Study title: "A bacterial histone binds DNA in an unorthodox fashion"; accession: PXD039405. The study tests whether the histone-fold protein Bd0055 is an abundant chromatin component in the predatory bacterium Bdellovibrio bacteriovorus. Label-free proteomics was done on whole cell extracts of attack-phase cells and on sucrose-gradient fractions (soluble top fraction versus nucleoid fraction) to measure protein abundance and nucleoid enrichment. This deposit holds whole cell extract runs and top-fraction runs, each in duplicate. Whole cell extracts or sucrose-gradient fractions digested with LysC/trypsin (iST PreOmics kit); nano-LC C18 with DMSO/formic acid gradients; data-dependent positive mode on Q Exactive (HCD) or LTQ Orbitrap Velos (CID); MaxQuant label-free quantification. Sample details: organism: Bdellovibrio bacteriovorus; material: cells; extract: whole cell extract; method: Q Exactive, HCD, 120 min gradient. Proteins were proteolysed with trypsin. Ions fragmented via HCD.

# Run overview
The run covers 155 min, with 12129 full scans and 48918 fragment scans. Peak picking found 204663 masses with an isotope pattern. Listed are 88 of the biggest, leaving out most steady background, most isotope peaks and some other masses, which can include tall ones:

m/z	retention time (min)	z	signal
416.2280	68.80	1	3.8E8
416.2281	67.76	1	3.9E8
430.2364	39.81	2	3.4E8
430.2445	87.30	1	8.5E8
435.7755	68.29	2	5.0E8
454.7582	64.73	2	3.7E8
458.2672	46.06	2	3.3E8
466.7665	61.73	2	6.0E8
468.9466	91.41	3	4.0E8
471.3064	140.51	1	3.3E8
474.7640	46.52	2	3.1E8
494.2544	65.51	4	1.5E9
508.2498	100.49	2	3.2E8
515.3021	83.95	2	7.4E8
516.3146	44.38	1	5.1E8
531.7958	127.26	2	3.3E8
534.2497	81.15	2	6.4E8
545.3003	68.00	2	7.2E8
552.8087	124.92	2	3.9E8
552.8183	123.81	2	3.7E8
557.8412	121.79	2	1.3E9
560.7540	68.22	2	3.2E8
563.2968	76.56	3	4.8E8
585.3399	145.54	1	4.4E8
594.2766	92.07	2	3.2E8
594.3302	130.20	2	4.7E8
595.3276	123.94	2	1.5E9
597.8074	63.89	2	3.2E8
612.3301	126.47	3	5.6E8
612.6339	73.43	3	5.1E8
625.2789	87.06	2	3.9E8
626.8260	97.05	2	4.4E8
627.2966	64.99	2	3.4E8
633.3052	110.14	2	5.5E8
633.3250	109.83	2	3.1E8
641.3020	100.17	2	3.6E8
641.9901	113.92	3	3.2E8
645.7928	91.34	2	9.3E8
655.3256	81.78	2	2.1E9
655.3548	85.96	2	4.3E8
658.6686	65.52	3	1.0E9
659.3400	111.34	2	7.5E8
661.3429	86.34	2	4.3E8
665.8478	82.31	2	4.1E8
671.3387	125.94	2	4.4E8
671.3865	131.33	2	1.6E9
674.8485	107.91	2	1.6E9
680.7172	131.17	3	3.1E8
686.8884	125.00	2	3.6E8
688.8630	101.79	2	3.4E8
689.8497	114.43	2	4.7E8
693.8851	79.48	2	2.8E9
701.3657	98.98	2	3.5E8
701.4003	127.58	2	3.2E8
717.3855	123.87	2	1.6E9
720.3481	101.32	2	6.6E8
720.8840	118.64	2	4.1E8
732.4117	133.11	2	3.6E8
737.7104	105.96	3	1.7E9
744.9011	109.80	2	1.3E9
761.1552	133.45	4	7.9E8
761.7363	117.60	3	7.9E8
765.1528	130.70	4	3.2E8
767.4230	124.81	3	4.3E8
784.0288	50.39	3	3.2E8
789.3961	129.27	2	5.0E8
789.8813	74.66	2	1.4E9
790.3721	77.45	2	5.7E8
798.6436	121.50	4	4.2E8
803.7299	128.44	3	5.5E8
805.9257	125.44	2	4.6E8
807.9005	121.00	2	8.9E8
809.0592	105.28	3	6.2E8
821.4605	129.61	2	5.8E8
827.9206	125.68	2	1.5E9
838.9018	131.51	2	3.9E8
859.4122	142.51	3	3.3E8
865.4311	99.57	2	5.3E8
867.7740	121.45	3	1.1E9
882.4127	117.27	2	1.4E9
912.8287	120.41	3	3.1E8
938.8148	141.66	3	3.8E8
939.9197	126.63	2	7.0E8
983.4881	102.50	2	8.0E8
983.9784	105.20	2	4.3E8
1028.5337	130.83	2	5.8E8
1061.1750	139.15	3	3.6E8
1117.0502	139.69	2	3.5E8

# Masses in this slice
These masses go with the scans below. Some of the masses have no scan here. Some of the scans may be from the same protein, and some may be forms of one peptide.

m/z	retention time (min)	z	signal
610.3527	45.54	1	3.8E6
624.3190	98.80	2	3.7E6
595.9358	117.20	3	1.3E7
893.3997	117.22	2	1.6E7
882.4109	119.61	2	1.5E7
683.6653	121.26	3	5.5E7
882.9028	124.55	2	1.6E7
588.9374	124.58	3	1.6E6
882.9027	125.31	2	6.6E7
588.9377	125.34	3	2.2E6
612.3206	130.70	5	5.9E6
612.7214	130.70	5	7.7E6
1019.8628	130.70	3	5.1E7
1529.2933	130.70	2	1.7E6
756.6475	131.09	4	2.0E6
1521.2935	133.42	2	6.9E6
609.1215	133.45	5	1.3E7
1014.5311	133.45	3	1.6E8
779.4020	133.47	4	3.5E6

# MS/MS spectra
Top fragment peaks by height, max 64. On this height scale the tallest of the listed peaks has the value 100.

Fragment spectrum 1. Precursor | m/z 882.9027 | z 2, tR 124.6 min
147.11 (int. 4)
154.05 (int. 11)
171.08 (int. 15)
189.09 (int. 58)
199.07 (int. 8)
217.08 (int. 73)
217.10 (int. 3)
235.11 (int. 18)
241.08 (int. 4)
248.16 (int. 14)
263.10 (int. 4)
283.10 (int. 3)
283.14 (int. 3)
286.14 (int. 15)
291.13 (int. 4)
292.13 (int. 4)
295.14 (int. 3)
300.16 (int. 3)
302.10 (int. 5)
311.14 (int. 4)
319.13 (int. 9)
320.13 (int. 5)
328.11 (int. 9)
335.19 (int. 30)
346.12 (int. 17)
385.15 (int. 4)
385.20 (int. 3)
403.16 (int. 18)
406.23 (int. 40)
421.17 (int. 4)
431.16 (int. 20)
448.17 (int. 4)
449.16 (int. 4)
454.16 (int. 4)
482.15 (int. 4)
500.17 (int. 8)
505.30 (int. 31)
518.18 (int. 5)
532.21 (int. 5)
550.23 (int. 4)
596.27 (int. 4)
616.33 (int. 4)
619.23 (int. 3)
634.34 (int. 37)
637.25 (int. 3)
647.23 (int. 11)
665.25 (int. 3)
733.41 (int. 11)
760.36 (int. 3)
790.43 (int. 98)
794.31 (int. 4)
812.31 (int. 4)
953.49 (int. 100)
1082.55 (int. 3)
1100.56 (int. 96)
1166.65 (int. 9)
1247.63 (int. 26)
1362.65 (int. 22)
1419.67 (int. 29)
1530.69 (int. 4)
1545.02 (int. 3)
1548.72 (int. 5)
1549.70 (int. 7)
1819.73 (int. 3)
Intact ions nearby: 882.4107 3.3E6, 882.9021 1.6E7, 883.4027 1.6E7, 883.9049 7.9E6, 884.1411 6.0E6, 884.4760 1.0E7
Fragment annotation: 147.11: y1, 248.16: y2, 335.19: y3, 406.23: y4, 505.30: y5, 634.34: y6, 733.41: y7, 790.43: y8, 953.49: y9, 1100.56: y10, 1247.63: y11, 1362.65: y12, 1419.67: y13, 1548.72: y14, 217.08: b2, 346.12: b3, 518.18: b5, 812.31: b7, 616.33: y6-H2O, 1082.55: y10-H2O, 1530.69: y14-H2O, 199.07: b2-H2O, 328.11: b3-H2O, 500.17: b5-H2O, 647.23: b6-H2O, 189.09: a2, 235.11: internal N(deam)F-CO, 263.10: internal N(deam)F, 283.14: internal FY-CO, 286.14: internal GVE, 295.14: internal FF, 300.16: internal EVA, 302.10: internal EGN(deam), 311.14: internal FY, 320.13: internal GN(deam)F, 385.20: internal GVEV, 449.16: internal EGN(deam)F
Top hit: SEEGN(deam)FFYGVEVASTK, probability 0.99

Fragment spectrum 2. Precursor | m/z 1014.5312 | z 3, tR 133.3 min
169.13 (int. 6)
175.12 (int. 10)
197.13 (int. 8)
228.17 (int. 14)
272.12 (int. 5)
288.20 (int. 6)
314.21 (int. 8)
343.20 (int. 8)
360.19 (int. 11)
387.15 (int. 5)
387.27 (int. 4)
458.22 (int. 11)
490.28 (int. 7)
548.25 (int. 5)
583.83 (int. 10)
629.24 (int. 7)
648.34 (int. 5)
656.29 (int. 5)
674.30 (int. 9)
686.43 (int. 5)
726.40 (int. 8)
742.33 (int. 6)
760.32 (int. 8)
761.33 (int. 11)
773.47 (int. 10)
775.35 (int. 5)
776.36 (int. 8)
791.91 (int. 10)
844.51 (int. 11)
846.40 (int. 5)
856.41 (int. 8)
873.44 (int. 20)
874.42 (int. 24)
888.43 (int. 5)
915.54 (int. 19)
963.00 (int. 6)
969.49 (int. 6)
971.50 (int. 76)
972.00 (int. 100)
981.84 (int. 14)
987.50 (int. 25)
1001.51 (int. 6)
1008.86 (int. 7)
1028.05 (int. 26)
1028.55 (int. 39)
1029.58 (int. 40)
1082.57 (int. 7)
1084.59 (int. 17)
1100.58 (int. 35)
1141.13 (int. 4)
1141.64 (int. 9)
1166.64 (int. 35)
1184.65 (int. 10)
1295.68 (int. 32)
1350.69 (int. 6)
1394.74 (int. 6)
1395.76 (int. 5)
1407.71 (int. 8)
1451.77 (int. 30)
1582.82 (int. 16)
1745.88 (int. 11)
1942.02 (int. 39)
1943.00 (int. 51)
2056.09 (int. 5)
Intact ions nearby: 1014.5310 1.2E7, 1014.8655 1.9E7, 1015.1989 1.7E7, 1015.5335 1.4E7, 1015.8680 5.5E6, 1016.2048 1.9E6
Fragment annotation: 175.12: y1, 288.20: y2, 387.27: y3, 686.43: y5, 773.47: y6, 844.51: y7, 915.54: y8, 1029.58: y9, 1166.64: y10, 583.83: y10++, 1295.68: y11, 648.34: y11++, 1394.74: y12, 1451.77: y13, 726.40: y13++, 1582.82: y14, 791.91: y14++, 1745.88: y15, 873.44: y15++, 1942.02: y17, 971.50: y17++, 1028.05: y18++, 1084.59: y19++, 1141.13: y20++, 1184.65: y21++, 1407.71: y25++, 228.17: b2, 343.20: b3, 458.22: b4, 674.30: b6, 761.33: b7, 874.42: b8, 987.50: b9, 1100.58: b10, 963.00: y17-NH3++, 656.29: b6-H2O, 856.41: b8-H2O, 969.49: b9-H2O, 1082.57: b10-H2O, 1008.86: prec-NH3+++, 169.13: internal PV-CO, 197.13: internal PV, 314.21: internal SLL, 360.19: internal PVY, 548.25: internal PVYMG, 972.00: y17++ 13C, 1028.55: y18++ 13C, 1141.64: y20++ 13C, 1943.00: y17 13C
Top hit: VKDDSESLLLPVYMGVEHNAASWLVLR, probability 0.99

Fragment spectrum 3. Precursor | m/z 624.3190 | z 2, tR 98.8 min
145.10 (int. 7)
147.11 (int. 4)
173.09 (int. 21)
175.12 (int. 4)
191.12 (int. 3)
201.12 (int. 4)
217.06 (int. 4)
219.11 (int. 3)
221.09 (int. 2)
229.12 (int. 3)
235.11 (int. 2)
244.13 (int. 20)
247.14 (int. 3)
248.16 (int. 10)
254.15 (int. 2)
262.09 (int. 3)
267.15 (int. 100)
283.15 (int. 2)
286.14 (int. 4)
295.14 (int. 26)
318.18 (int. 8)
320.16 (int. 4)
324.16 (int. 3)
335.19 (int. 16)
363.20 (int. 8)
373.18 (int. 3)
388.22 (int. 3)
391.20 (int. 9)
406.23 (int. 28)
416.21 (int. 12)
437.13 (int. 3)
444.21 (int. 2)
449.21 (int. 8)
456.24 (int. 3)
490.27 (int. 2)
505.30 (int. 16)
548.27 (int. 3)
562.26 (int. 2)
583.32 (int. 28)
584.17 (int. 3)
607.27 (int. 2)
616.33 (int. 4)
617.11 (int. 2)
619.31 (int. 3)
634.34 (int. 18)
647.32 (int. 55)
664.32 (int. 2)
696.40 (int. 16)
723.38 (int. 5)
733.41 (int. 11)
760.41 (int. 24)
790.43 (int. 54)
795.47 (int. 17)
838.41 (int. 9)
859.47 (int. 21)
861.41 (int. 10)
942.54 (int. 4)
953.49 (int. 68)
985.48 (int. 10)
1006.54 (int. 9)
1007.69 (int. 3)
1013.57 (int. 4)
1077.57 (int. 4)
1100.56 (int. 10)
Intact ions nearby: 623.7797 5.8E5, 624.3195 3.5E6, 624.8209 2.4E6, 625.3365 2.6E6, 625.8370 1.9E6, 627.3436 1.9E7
Compared with scan 1, this peptide measures about 517.17 Da lighter. Shared peaks include that scan's y3, y4, y5, y6, y7, y8, y9 and y10. Moved by the same mass: that scan's b7 to 295.14 (b2 here).
Fragment annotation: 147.11: y1, 248.16: y2, 335.19: y3, 406.23: y4, 505.30: y5, 634.34: y6, 733.41: y7, 790.43: y8, 953.49: y9, 1100.56: y10, 295.14: b2, 388.22: y4-H2O, 616.33: y6-H2O, 267.15: a2, 201.12: internal VE-CO, 221.09: internal YG, 229.12: internal VE, 286.14: internal GVE
Top hit: FFYGVEVASTK, probability 0.99

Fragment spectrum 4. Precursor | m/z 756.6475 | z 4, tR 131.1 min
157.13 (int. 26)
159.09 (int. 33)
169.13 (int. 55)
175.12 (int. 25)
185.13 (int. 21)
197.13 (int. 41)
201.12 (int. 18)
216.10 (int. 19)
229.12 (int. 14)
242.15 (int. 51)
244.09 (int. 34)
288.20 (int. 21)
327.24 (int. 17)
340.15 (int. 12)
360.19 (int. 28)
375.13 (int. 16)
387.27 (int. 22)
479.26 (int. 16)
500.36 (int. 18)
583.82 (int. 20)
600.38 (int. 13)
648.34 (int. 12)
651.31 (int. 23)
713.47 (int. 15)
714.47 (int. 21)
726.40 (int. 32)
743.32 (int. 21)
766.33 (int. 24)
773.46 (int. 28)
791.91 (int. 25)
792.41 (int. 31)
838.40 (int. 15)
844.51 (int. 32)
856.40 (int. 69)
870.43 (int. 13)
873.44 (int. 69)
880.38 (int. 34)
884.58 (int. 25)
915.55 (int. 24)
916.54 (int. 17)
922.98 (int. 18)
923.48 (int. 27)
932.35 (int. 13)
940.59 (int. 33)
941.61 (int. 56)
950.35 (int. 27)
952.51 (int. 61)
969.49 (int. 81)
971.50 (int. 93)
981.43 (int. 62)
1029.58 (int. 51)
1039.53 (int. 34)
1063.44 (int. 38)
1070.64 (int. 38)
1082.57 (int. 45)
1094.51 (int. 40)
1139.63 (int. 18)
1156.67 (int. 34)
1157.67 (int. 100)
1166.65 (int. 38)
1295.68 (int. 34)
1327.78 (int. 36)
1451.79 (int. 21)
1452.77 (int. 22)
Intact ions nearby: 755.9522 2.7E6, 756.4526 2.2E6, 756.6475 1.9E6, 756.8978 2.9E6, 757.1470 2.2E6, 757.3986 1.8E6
Fragment annotation: 175.12: y1, 288.20: y2, 387.27: y3, 500.36: y4, 773.46: y6, 844.51: y7, 915.55: y8, 1029.58: y9, 1166.65: y10, 583.82: y10++, 1295.68: y11, 648.34: y11++, 1451.79: y13, 726.40: y13++, 791.91: y14++, 873.44: y15++, 922.98: y16++, 971.50: y17++, 743.32: b7, 856.40: b8, 969.49: b9, 1082.57: b10, 838.40: b8-H2O, 169.13: internal PV-CO, 197.13: internal PV, 201.12: internal SL, 229.12: internal VE, 360.19: internal PVY, 159.09: imm W, 792.41: y14++ 13C, 923.48: y16++ 13C
Top hit: VKD(-h2o)DSESLLLPVYMGVEHNAASWLVLR, probability 0.35 or VKDD(-h2o)SESLLLPVYMGVEHNAASWLVLR, probability 0.35 or VKDDSE(-h2o)SLLLPVYMGVEHNAASWLVLR, probability 0.05 or VKDDS(-h2o)ESLLLPVYMGVEHNAASWLVLR, probability 0.05
These differ only in where the modification sits.

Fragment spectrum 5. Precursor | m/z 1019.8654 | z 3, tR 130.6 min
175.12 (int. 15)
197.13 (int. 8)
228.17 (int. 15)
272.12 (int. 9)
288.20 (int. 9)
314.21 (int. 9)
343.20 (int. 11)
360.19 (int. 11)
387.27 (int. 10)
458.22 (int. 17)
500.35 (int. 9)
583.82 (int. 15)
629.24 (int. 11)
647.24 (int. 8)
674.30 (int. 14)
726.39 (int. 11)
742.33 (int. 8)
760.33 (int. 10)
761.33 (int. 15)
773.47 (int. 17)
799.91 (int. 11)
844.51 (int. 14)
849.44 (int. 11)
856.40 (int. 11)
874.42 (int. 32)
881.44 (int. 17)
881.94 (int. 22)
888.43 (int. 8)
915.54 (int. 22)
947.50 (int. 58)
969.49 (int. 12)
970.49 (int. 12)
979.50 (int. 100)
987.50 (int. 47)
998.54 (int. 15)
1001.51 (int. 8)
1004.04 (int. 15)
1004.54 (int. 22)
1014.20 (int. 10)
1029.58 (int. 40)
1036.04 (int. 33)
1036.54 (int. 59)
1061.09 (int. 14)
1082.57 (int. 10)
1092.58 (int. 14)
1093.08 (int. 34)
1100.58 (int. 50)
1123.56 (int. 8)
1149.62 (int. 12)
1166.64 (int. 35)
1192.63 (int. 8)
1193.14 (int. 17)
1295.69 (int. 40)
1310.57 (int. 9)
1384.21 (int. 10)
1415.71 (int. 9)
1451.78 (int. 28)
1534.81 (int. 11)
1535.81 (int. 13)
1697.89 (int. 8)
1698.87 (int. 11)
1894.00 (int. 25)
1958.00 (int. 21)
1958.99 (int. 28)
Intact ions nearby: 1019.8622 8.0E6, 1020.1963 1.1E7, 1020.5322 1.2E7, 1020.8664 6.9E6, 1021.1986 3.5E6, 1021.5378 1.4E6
Against scan 2, the neutral mass is about 16.00 Da heavier. The peaks in common include that scan's y7, y8, y9, y10, y10++, y11, y13 and y13++. Shifted by that mass, divided by the ion's charge: scan 2's y14++ to 799.91, y15++ to 881.44, y17 to 1958.00, y17++ to 979.50, y18++ to 1036.04.
Fragment annotation: 175.12: y1, 288.20: y2, 387.27: y3, 500.35: y4, 773.47: y6, 844.51: y7, 915.54: y8, 1029.58: y9, 1166.64: y10, 583.82: y10++, 1295.69: y11, 1451.78: y13, 726.39: y13++, 799.91: y14++, 881.44: y15++, 1958.00: y17, 979.50: y17++, 1036.04: y18++, 1092.58: y19++, 1192.63: y21++, 1415.71: y25++, 228.17: b2, 343.20: b3, 458.22: b4, 674.30: b6, 761.33: b7, 874.42: b8, 987.50: b9, 1100.58: b10, 1149.62: y10-NH3, 1534.81: y14-CH4SO, 849.44: y15-CH4SO++, 1894.00: y17-CH4SO, 947.50: y17-CH4SO++, 970.49: y17-H2O++, 1004.04: y18-CH4SO++, 856.40: b8-H2O, 969.49: b9-H2O, 1082.57: b10-H2O, 197.13: internal PV, 314.21: internal SLL, 360.19: internal PVY, 881.94: y15++ 13C, 1004.54: y18-CH4SO++ 13C, 1036.54: y18++ 13C, 1093.08: y19++ 13C, 1193.14: y21++ 13C, 1535.81: y14-CH4SO 13C, 1958.99: y17 13C
Top hit: VKDDSESLLLPVYM(ox)GVEHNAASWLVLR, probability 0.99

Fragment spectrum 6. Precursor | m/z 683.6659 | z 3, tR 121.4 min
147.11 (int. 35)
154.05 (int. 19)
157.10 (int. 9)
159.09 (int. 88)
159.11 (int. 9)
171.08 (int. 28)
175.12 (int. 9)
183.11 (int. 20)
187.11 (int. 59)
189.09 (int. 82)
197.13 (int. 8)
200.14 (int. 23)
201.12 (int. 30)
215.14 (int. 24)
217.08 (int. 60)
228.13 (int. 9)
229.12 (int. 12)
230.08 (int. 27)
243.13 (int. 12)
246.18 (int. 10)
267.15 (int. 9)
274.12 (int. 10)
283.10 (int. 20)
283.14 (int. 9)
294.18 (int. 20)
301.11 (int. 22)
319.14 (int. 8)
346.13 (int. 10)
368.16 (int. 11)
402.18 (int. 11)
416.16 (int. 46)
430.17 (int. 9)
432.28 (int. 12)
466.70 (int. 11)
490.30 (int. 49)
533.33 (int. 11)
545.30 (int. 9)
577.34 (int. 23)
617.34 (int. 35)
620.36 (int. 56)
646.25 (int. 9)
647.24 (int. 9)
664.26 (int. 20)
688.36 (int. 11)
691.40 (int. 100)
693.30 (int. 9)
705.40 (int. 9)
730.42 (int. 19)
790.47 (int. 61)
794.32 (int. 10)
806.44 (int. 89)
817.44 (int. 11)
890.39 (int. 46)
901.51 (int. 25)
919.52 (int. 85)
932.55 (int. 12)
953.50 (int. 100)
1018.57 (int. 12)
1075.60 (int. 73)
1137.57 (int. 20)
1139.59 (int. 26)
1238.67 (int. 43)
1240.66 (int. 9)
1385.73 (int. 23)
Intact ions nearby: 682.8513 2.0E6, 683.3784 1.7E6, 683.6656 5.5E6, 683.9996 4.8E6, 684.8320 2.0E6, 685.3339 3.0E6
Compared with scan 1, the neutral mass is about 284.19 Da heavier. The peaks in common include scan 1's b2, b3 and y1.
Fragment annotation: 147.11: y1, 246.18: y2, 432.28: y3, 533.33: y4, 620.36: y5, 691.40: y6, 790.47: y7, 919.52: y8, 1018.57: y9, 1075.60: y10, 1238.67: y11, 1385.73: y12, 217.08: b2, 346.13: b3, 664.26: b6, 901.51: y8-H2O, 646.25: b6-H2O, 189.09: a2, 157.10: internal GV, 201.12: internal VE-CO, 229.12: internal VE, 283.10: internal EGN-H2O, 301.11: internal EGN, 319.14: internal GNF, 368.16: internal FYG
Top hit: SEEGNFFYGVEVASTK(cm)VK, probability 0.75

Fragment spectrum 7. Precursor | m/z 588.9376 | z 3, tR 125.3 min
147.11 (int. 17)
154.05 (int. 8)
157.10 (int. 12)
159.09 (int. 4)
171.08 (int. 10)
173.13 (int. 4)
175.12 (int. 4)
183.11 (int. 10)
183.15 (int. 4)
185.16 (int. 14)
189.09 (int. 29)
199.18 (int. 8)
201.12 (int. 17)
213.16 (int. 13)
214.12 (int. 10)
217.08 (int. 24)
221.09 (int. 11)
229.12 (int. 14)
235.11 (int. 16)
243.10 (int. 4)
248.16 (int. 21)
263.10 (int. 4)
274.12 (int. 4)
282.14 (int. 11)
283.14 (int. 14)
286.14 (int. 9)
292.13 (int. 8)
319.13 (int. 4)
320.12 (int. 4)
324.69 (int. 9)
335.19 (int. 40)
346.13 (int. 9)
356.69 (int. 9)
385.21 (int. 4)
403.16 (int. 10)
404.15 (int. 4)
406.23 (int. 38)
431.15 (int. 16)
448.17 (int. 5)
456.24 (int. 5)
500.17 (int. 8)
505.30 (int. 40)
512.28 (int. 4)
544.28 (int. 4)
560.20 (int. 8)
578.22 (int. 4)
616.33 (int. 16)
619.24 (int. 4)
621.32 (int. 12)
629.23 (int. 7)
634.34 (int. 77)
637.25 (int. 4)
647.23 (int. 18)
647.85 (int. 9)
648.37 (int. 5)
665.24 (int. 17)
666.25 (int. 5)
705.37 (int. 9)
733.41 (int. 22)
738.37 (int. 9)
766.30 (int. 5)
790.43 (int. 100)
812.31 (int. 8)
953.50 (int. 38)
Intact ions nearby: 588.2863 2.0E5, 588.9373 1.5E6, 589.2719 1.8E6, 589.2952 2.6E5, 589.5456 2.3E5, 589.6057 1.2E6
Same neutral mass as scan 1, in a different charge state. Recurring here: that scan's y2, y3, y4, y5, y6, y7, y8 and y9.
Fragment annotation: 147.11: y1, 248.16: y2, 335.19: y3, 406.23: y4, 505.30: y5, 634.34: y6, 733.41: y7, 790.43: y8, 953.50: y9, 217.08: b2, 346.13: b3, 665.24: b6, 812.31: b7, 159.09: y3-H2O++, 616.33: y6-H2O, 500.17: b5-H2O, 647.23: b6-H2O, 189.09: a2, 637.25: a6, 157.10: internal GV, 201.12: internal VE-CO, 221.09: internal YG, 229.12: internal VE, 235.11: internal N(deam)F-CO, 263.10: internal N(deam)F, 286.14: internal GVE, 320.12: internal GN(deam)F, 385.21: internal GVEV
Top hit: SEEGN(deam)FFYGVEVASTK, probability 0.95

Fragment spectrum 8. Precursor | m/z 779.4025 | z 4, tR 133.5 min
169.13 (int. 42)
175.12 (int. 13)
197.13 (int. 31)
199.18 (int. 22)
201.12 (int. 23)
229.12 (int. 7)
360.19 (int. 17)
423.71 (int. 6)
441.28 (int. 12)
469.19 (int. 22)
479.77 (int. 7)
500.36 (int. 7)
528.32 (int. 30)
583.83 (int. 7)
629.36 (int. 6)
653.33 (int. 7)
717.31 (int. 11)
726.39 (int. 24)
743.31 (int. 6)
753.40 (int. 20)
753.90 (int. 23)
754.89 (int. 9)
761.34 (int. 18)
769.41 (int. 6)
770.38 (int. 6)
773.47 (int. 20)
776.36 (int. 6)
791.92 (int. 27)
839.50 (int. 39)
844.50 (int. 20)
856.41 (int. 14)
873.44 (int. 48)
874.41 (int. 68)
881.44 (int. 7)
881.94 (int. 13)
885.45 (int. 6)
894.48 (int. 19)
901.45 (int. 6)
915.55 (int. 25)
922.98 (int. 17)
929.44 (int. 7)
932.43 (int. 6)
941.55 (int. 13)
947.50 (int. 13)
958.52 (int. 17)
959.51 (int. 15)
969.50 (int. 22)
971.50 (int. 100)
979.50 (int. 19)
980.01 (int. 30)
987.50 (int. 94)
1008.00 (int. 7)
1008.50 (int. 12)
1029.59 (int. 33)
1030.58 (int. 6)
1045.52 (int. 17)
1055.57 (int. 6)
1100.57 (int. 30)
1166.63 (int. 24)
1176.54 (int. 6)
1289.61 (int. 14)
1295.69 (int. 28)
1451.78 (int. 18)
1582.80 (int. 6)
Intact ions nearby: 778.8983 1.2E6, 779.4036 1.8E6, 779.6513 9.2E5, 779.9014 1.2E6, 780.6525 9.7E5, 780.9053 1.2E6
Fragment annotation: none
Top hit: no confident match

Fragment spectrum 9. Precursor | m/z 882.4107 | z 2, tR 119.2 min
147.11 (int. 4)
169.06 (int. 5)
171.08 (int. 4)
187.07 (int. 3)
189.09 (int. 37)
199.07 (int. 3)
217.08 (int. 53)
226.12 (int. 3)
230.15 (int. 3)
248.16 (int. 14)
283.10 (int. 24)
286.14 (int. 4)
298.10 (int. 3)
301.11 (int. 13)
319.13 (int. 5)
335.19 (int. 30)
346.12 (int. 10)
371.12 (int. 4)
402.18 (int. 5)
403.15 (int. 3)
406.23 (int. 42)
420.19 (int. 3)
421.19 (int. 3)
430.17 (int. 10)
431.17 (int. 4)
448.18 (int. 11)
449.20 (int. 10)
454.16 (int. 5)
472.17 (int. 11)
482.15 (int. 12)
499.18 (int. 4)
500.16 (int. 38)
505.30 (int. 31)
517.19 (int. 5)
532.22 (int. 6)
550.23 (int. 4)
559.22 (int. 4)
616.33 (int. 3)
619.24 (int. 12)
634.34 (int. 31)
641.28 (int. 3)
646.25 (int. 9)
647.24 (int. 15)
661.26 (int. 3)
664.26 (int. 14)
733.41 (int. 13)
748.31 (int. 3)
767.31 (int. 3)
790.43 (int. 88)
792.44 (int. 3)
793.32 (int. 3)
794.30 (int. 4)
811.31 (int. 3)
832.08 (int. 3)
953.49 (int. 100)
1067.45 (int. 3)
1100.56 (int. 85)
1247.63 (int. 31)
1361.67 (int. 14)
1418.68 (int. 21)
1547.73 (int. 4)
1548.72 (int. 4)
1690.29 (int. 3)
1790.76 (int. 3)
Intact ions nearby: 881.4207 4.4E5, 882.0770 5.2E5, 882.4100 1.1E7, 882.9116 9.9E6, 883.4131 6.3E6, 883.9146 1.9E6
Compared with scan 1, the neutral mass is about 0.98 Da lighter. Recurring here: scan 1's y4, y5, y6, y7, y8, y9, y10 and y11. Moved by the same mass: scan 1's b5 to 517.19, y12 to 1361.67, y13 to 1418.68, y14 to 1547.73.
Fragment annotation: 147.11: y1, 248.16: y2, 335.19: y3, 406.23: y4, 505.30: y5, 634.34: y6, 733.41: y7, 790.43: y8, 953.49: y9, 1100.56: y10, 1247.63: y11, 1361.67: y12, 1418.68: y13, 1547.73: y14, 217.08: b2, 346.12: b3, 517.19: b5, 664.26: b6, 230.15: y2-H2O, 616.33: y6-H2O, 199.07: b2-H2O, 500.16: b5-NH3, 646.25: b6-H2O, 793.32: b7-H2O, 794.30: b7-NH3, 189.09: a2, 169.06: internal EG-H2O, 187.07: internal EG, 283.10: internal EGN-H2O, 286.14: internal GVE, 301.11: internal EGN, 448.18: internal EGNF, 1548.72: y14 13C
Top hit: SEEGNFFYGVEVASTK, probability 0.99

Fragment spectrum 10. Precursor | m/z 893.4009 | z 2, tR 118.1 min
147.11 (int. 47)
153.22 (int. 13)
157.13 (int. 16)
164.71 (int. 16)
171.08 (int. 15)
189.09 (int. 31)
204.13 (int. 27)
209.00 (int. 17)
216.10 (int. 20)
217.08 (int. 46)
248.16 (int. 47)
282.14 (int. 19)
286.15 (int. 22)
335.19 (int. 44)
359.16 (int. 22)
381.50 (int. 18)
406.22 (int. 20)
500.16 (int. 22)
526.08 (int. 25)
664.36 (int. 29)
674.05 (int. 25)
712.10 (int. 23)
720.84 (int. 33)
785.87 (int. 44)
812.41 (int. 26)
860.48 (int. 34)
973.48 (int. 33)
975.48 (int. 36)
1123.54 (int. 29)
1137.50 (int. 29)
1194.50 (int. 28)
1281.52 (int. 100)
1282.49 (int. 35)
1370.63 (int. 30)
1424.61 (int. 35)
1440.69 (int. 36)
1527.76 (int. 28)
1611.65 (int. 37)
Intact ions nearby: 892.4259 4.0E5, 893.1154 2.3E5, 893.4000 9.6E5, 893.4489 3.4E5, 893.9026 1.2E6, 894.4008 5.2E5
Compared with scan 9, this peptide measures about 21.98 Da heavier. The peaks in common include scan 9's b2, y1, y2, y3 and y4. Shifted by that mass: scan 9's y8 to 812.41, y9 to 975.48, y13 to 1440.69.
Fragment annotation: 147.11: y1, 248.16: y2, 335.19: y3, 406.22: y4, 812.41: y8, 975.48: y9, 1440.69: y13, 720.84: y13++, 217.08: b2, 1281.52: b11, 500.16: b5-NH3, 189.09: a2
Top hit: SEEGNFFYGVEVASTK, carrying a sodium ion in place of a proton (+21.982 Da) at an undetermined site, probability 0.90

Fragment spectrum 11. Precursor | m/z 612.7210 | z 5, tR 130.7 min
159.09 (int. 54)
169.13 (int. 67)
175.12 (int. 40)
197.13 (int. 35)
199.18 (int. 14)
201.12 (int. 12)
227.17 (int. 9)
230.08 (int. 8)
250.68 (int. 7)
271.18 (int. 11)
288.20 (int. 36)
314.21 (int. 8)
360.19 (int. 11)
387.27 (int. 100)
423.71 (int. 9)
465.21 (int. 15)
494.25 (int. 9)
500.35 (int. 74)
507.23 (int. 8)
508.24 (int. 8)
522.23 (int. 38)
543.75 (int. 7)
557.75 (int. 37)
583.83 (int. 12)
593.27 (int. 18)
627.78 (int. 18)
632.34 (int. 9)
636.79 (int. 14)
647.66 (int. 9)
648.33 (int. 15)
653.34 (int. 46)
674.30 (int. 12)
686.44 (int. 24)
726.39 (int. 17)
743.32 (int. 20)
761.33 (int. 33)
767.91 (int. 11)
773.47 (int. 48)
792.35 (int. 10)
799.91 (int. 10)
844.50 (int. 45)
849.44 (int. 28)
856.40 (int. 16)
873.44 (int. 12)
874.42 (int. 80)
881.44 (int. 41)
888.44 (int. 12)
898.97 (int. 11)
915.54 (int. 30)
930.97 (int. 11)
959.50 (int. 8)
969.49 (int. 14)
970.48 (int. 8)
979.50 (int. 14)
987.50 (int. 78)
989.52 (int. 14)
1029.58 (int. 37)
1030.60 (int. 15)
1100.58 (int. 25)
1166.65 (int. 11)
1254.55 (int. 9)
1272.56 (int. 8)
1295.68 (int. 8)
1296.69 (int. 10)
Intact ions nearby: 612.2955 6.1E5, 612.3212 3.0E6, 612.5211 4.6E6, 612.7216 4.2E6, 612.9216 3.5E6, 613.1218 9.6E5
Fragment annotation: 175.12: y1, 288.20: y2, 387.27: y3, 500.35: y4, 250.68: y4++, 686.44: y5, 773.47: y6, 844.50: y7, 915.54: y8, 1029.58: y9, 1166.65: y10, 583.83: y10++, 1295.68: y11, 726.39: y13++, 799.91: y14++, 881.44: y15++, 930.97: y16++, 979.50: y17++, 653.34: y17+++, 674.30: b6, 761.33: b7, 874.42: b8, 987.50: b9, 494.25: b9++, 1100.58: b10, 1296.69: b12, 271.18: y2-NH3, 767.91: y14-CH4SO++, 849.44: y15-CH4SO++, 898.97: y16-CH4SO++, 743.32: b7-H2O, 856.40: b8-H2O, 969.49: b9-H2O, 970.48: b9-NH3, 873.44: b16-NH3++, 959.50: a9, 169.13: internal PV-CO, 197.13: internal PV, 199.18: internal LL-CO, 201.12: internal SL, 227.17: internal LL, 314.21: internal SLL, 360.19: internal PVY, 507.23: internal PVYM(ox), 159.09: imm W
Top hit: VKDDSESLLLPVYM(ox)GVEHNAASWLVLR at M+2, probability 0.99

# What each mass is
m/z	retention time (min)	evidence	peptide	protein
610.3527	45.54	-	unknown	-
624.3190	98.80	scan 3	FFYGVEVASTK	Major outer membrane protein (Q6MQN4)
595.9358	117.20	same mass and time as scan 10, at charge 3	SEEGNFFYGVEVASTK + a sodium ion in place of a proton (+21.982 Da) (site open)	Major outer membrane protein (Q6MQN4)
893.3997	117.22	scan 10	SEEGNFFYGVEVASTK, carrying a sodium ion in place of a proton (+21.982 Da) at an undetermined site	Major outer membrane protein (Q6MQN4)
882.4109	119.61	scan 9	SEEGNFFYGVEVASTK	Major outer membrane protein (Q6MQN4)
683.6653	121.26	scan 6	SEEGNFFYGVEVASTK(cm)VK (uncertain)	Major outer membrane protein (Q6MQN4), if the peptide is right
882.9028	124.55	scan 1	SEEGN(deam)FFYGVEVASTK	Major outer membrane protein (Q6MQN4)
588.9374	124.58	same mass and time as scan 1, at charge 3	SEEGN(deam)FFYGVEVASTK	Major outer membrane protein (Q6MQN4)
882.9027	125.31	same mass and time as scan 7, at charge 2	SEEGN(deam)FFYGVEVASTK	Major outer membrane protein (Q6MQN4)
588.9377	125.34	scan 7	SEEGN(deam)FFYGVEVASTK	Major outer membrane protein (Q6MQN4)
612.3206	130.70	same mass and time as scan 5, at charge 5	VKDDSESLLLPVYM(ox)GVEHNAASWLVLR	Major outer membrane protein (Q6MQN4)
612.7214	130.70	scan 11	VKDDSESLLLPVYM(ox)GVEHNAASWLVLR at M+2	Major outer membrane protein (Q6MQN4)
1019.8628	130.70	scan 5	VKDDSESLLLPVYM(ox)GVEHNAASWLVLR	Major outer membrane protein (Q6MQN4)
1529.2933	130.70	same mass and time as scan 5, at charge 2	VKDDSESLLLPVYM(ox)GVEHNAASWLVLR	Major outer membrane protein (Q6MQN4)
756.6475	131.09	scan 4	VKD(-h2o)DSESLLLPVYMGVEHNAASWLVLR (only a guess)	Major outer membrane protein (Q6MQN4), if the peptide is right
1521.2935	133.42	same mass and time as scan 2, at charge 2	VKDDSESLLLPVYMGVEHNAASWLVLR	Major outer membrane protein (Q6MQN4)
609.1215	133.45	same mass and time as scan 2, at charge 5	VKDDSESLLLPVYMGVEHNAASWLVLR	Major outer membrane protein (Q6MQN4)
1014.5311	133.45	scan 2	VKDDSESLLLPVYMGVEHNAASWLVLR	Major outer membrane protein (Q6MQN4)
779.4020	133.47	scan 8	unknown	-

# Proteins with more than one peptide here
- Scans 1, 2, 3, 5, 7, 9, 10 and 11: 3 peptides of Major outer membrane protein (Bd0427, Q6MQN4). These scans cover residues 243-285 of its 353 residues. Scans 4 and 6 may belong here too.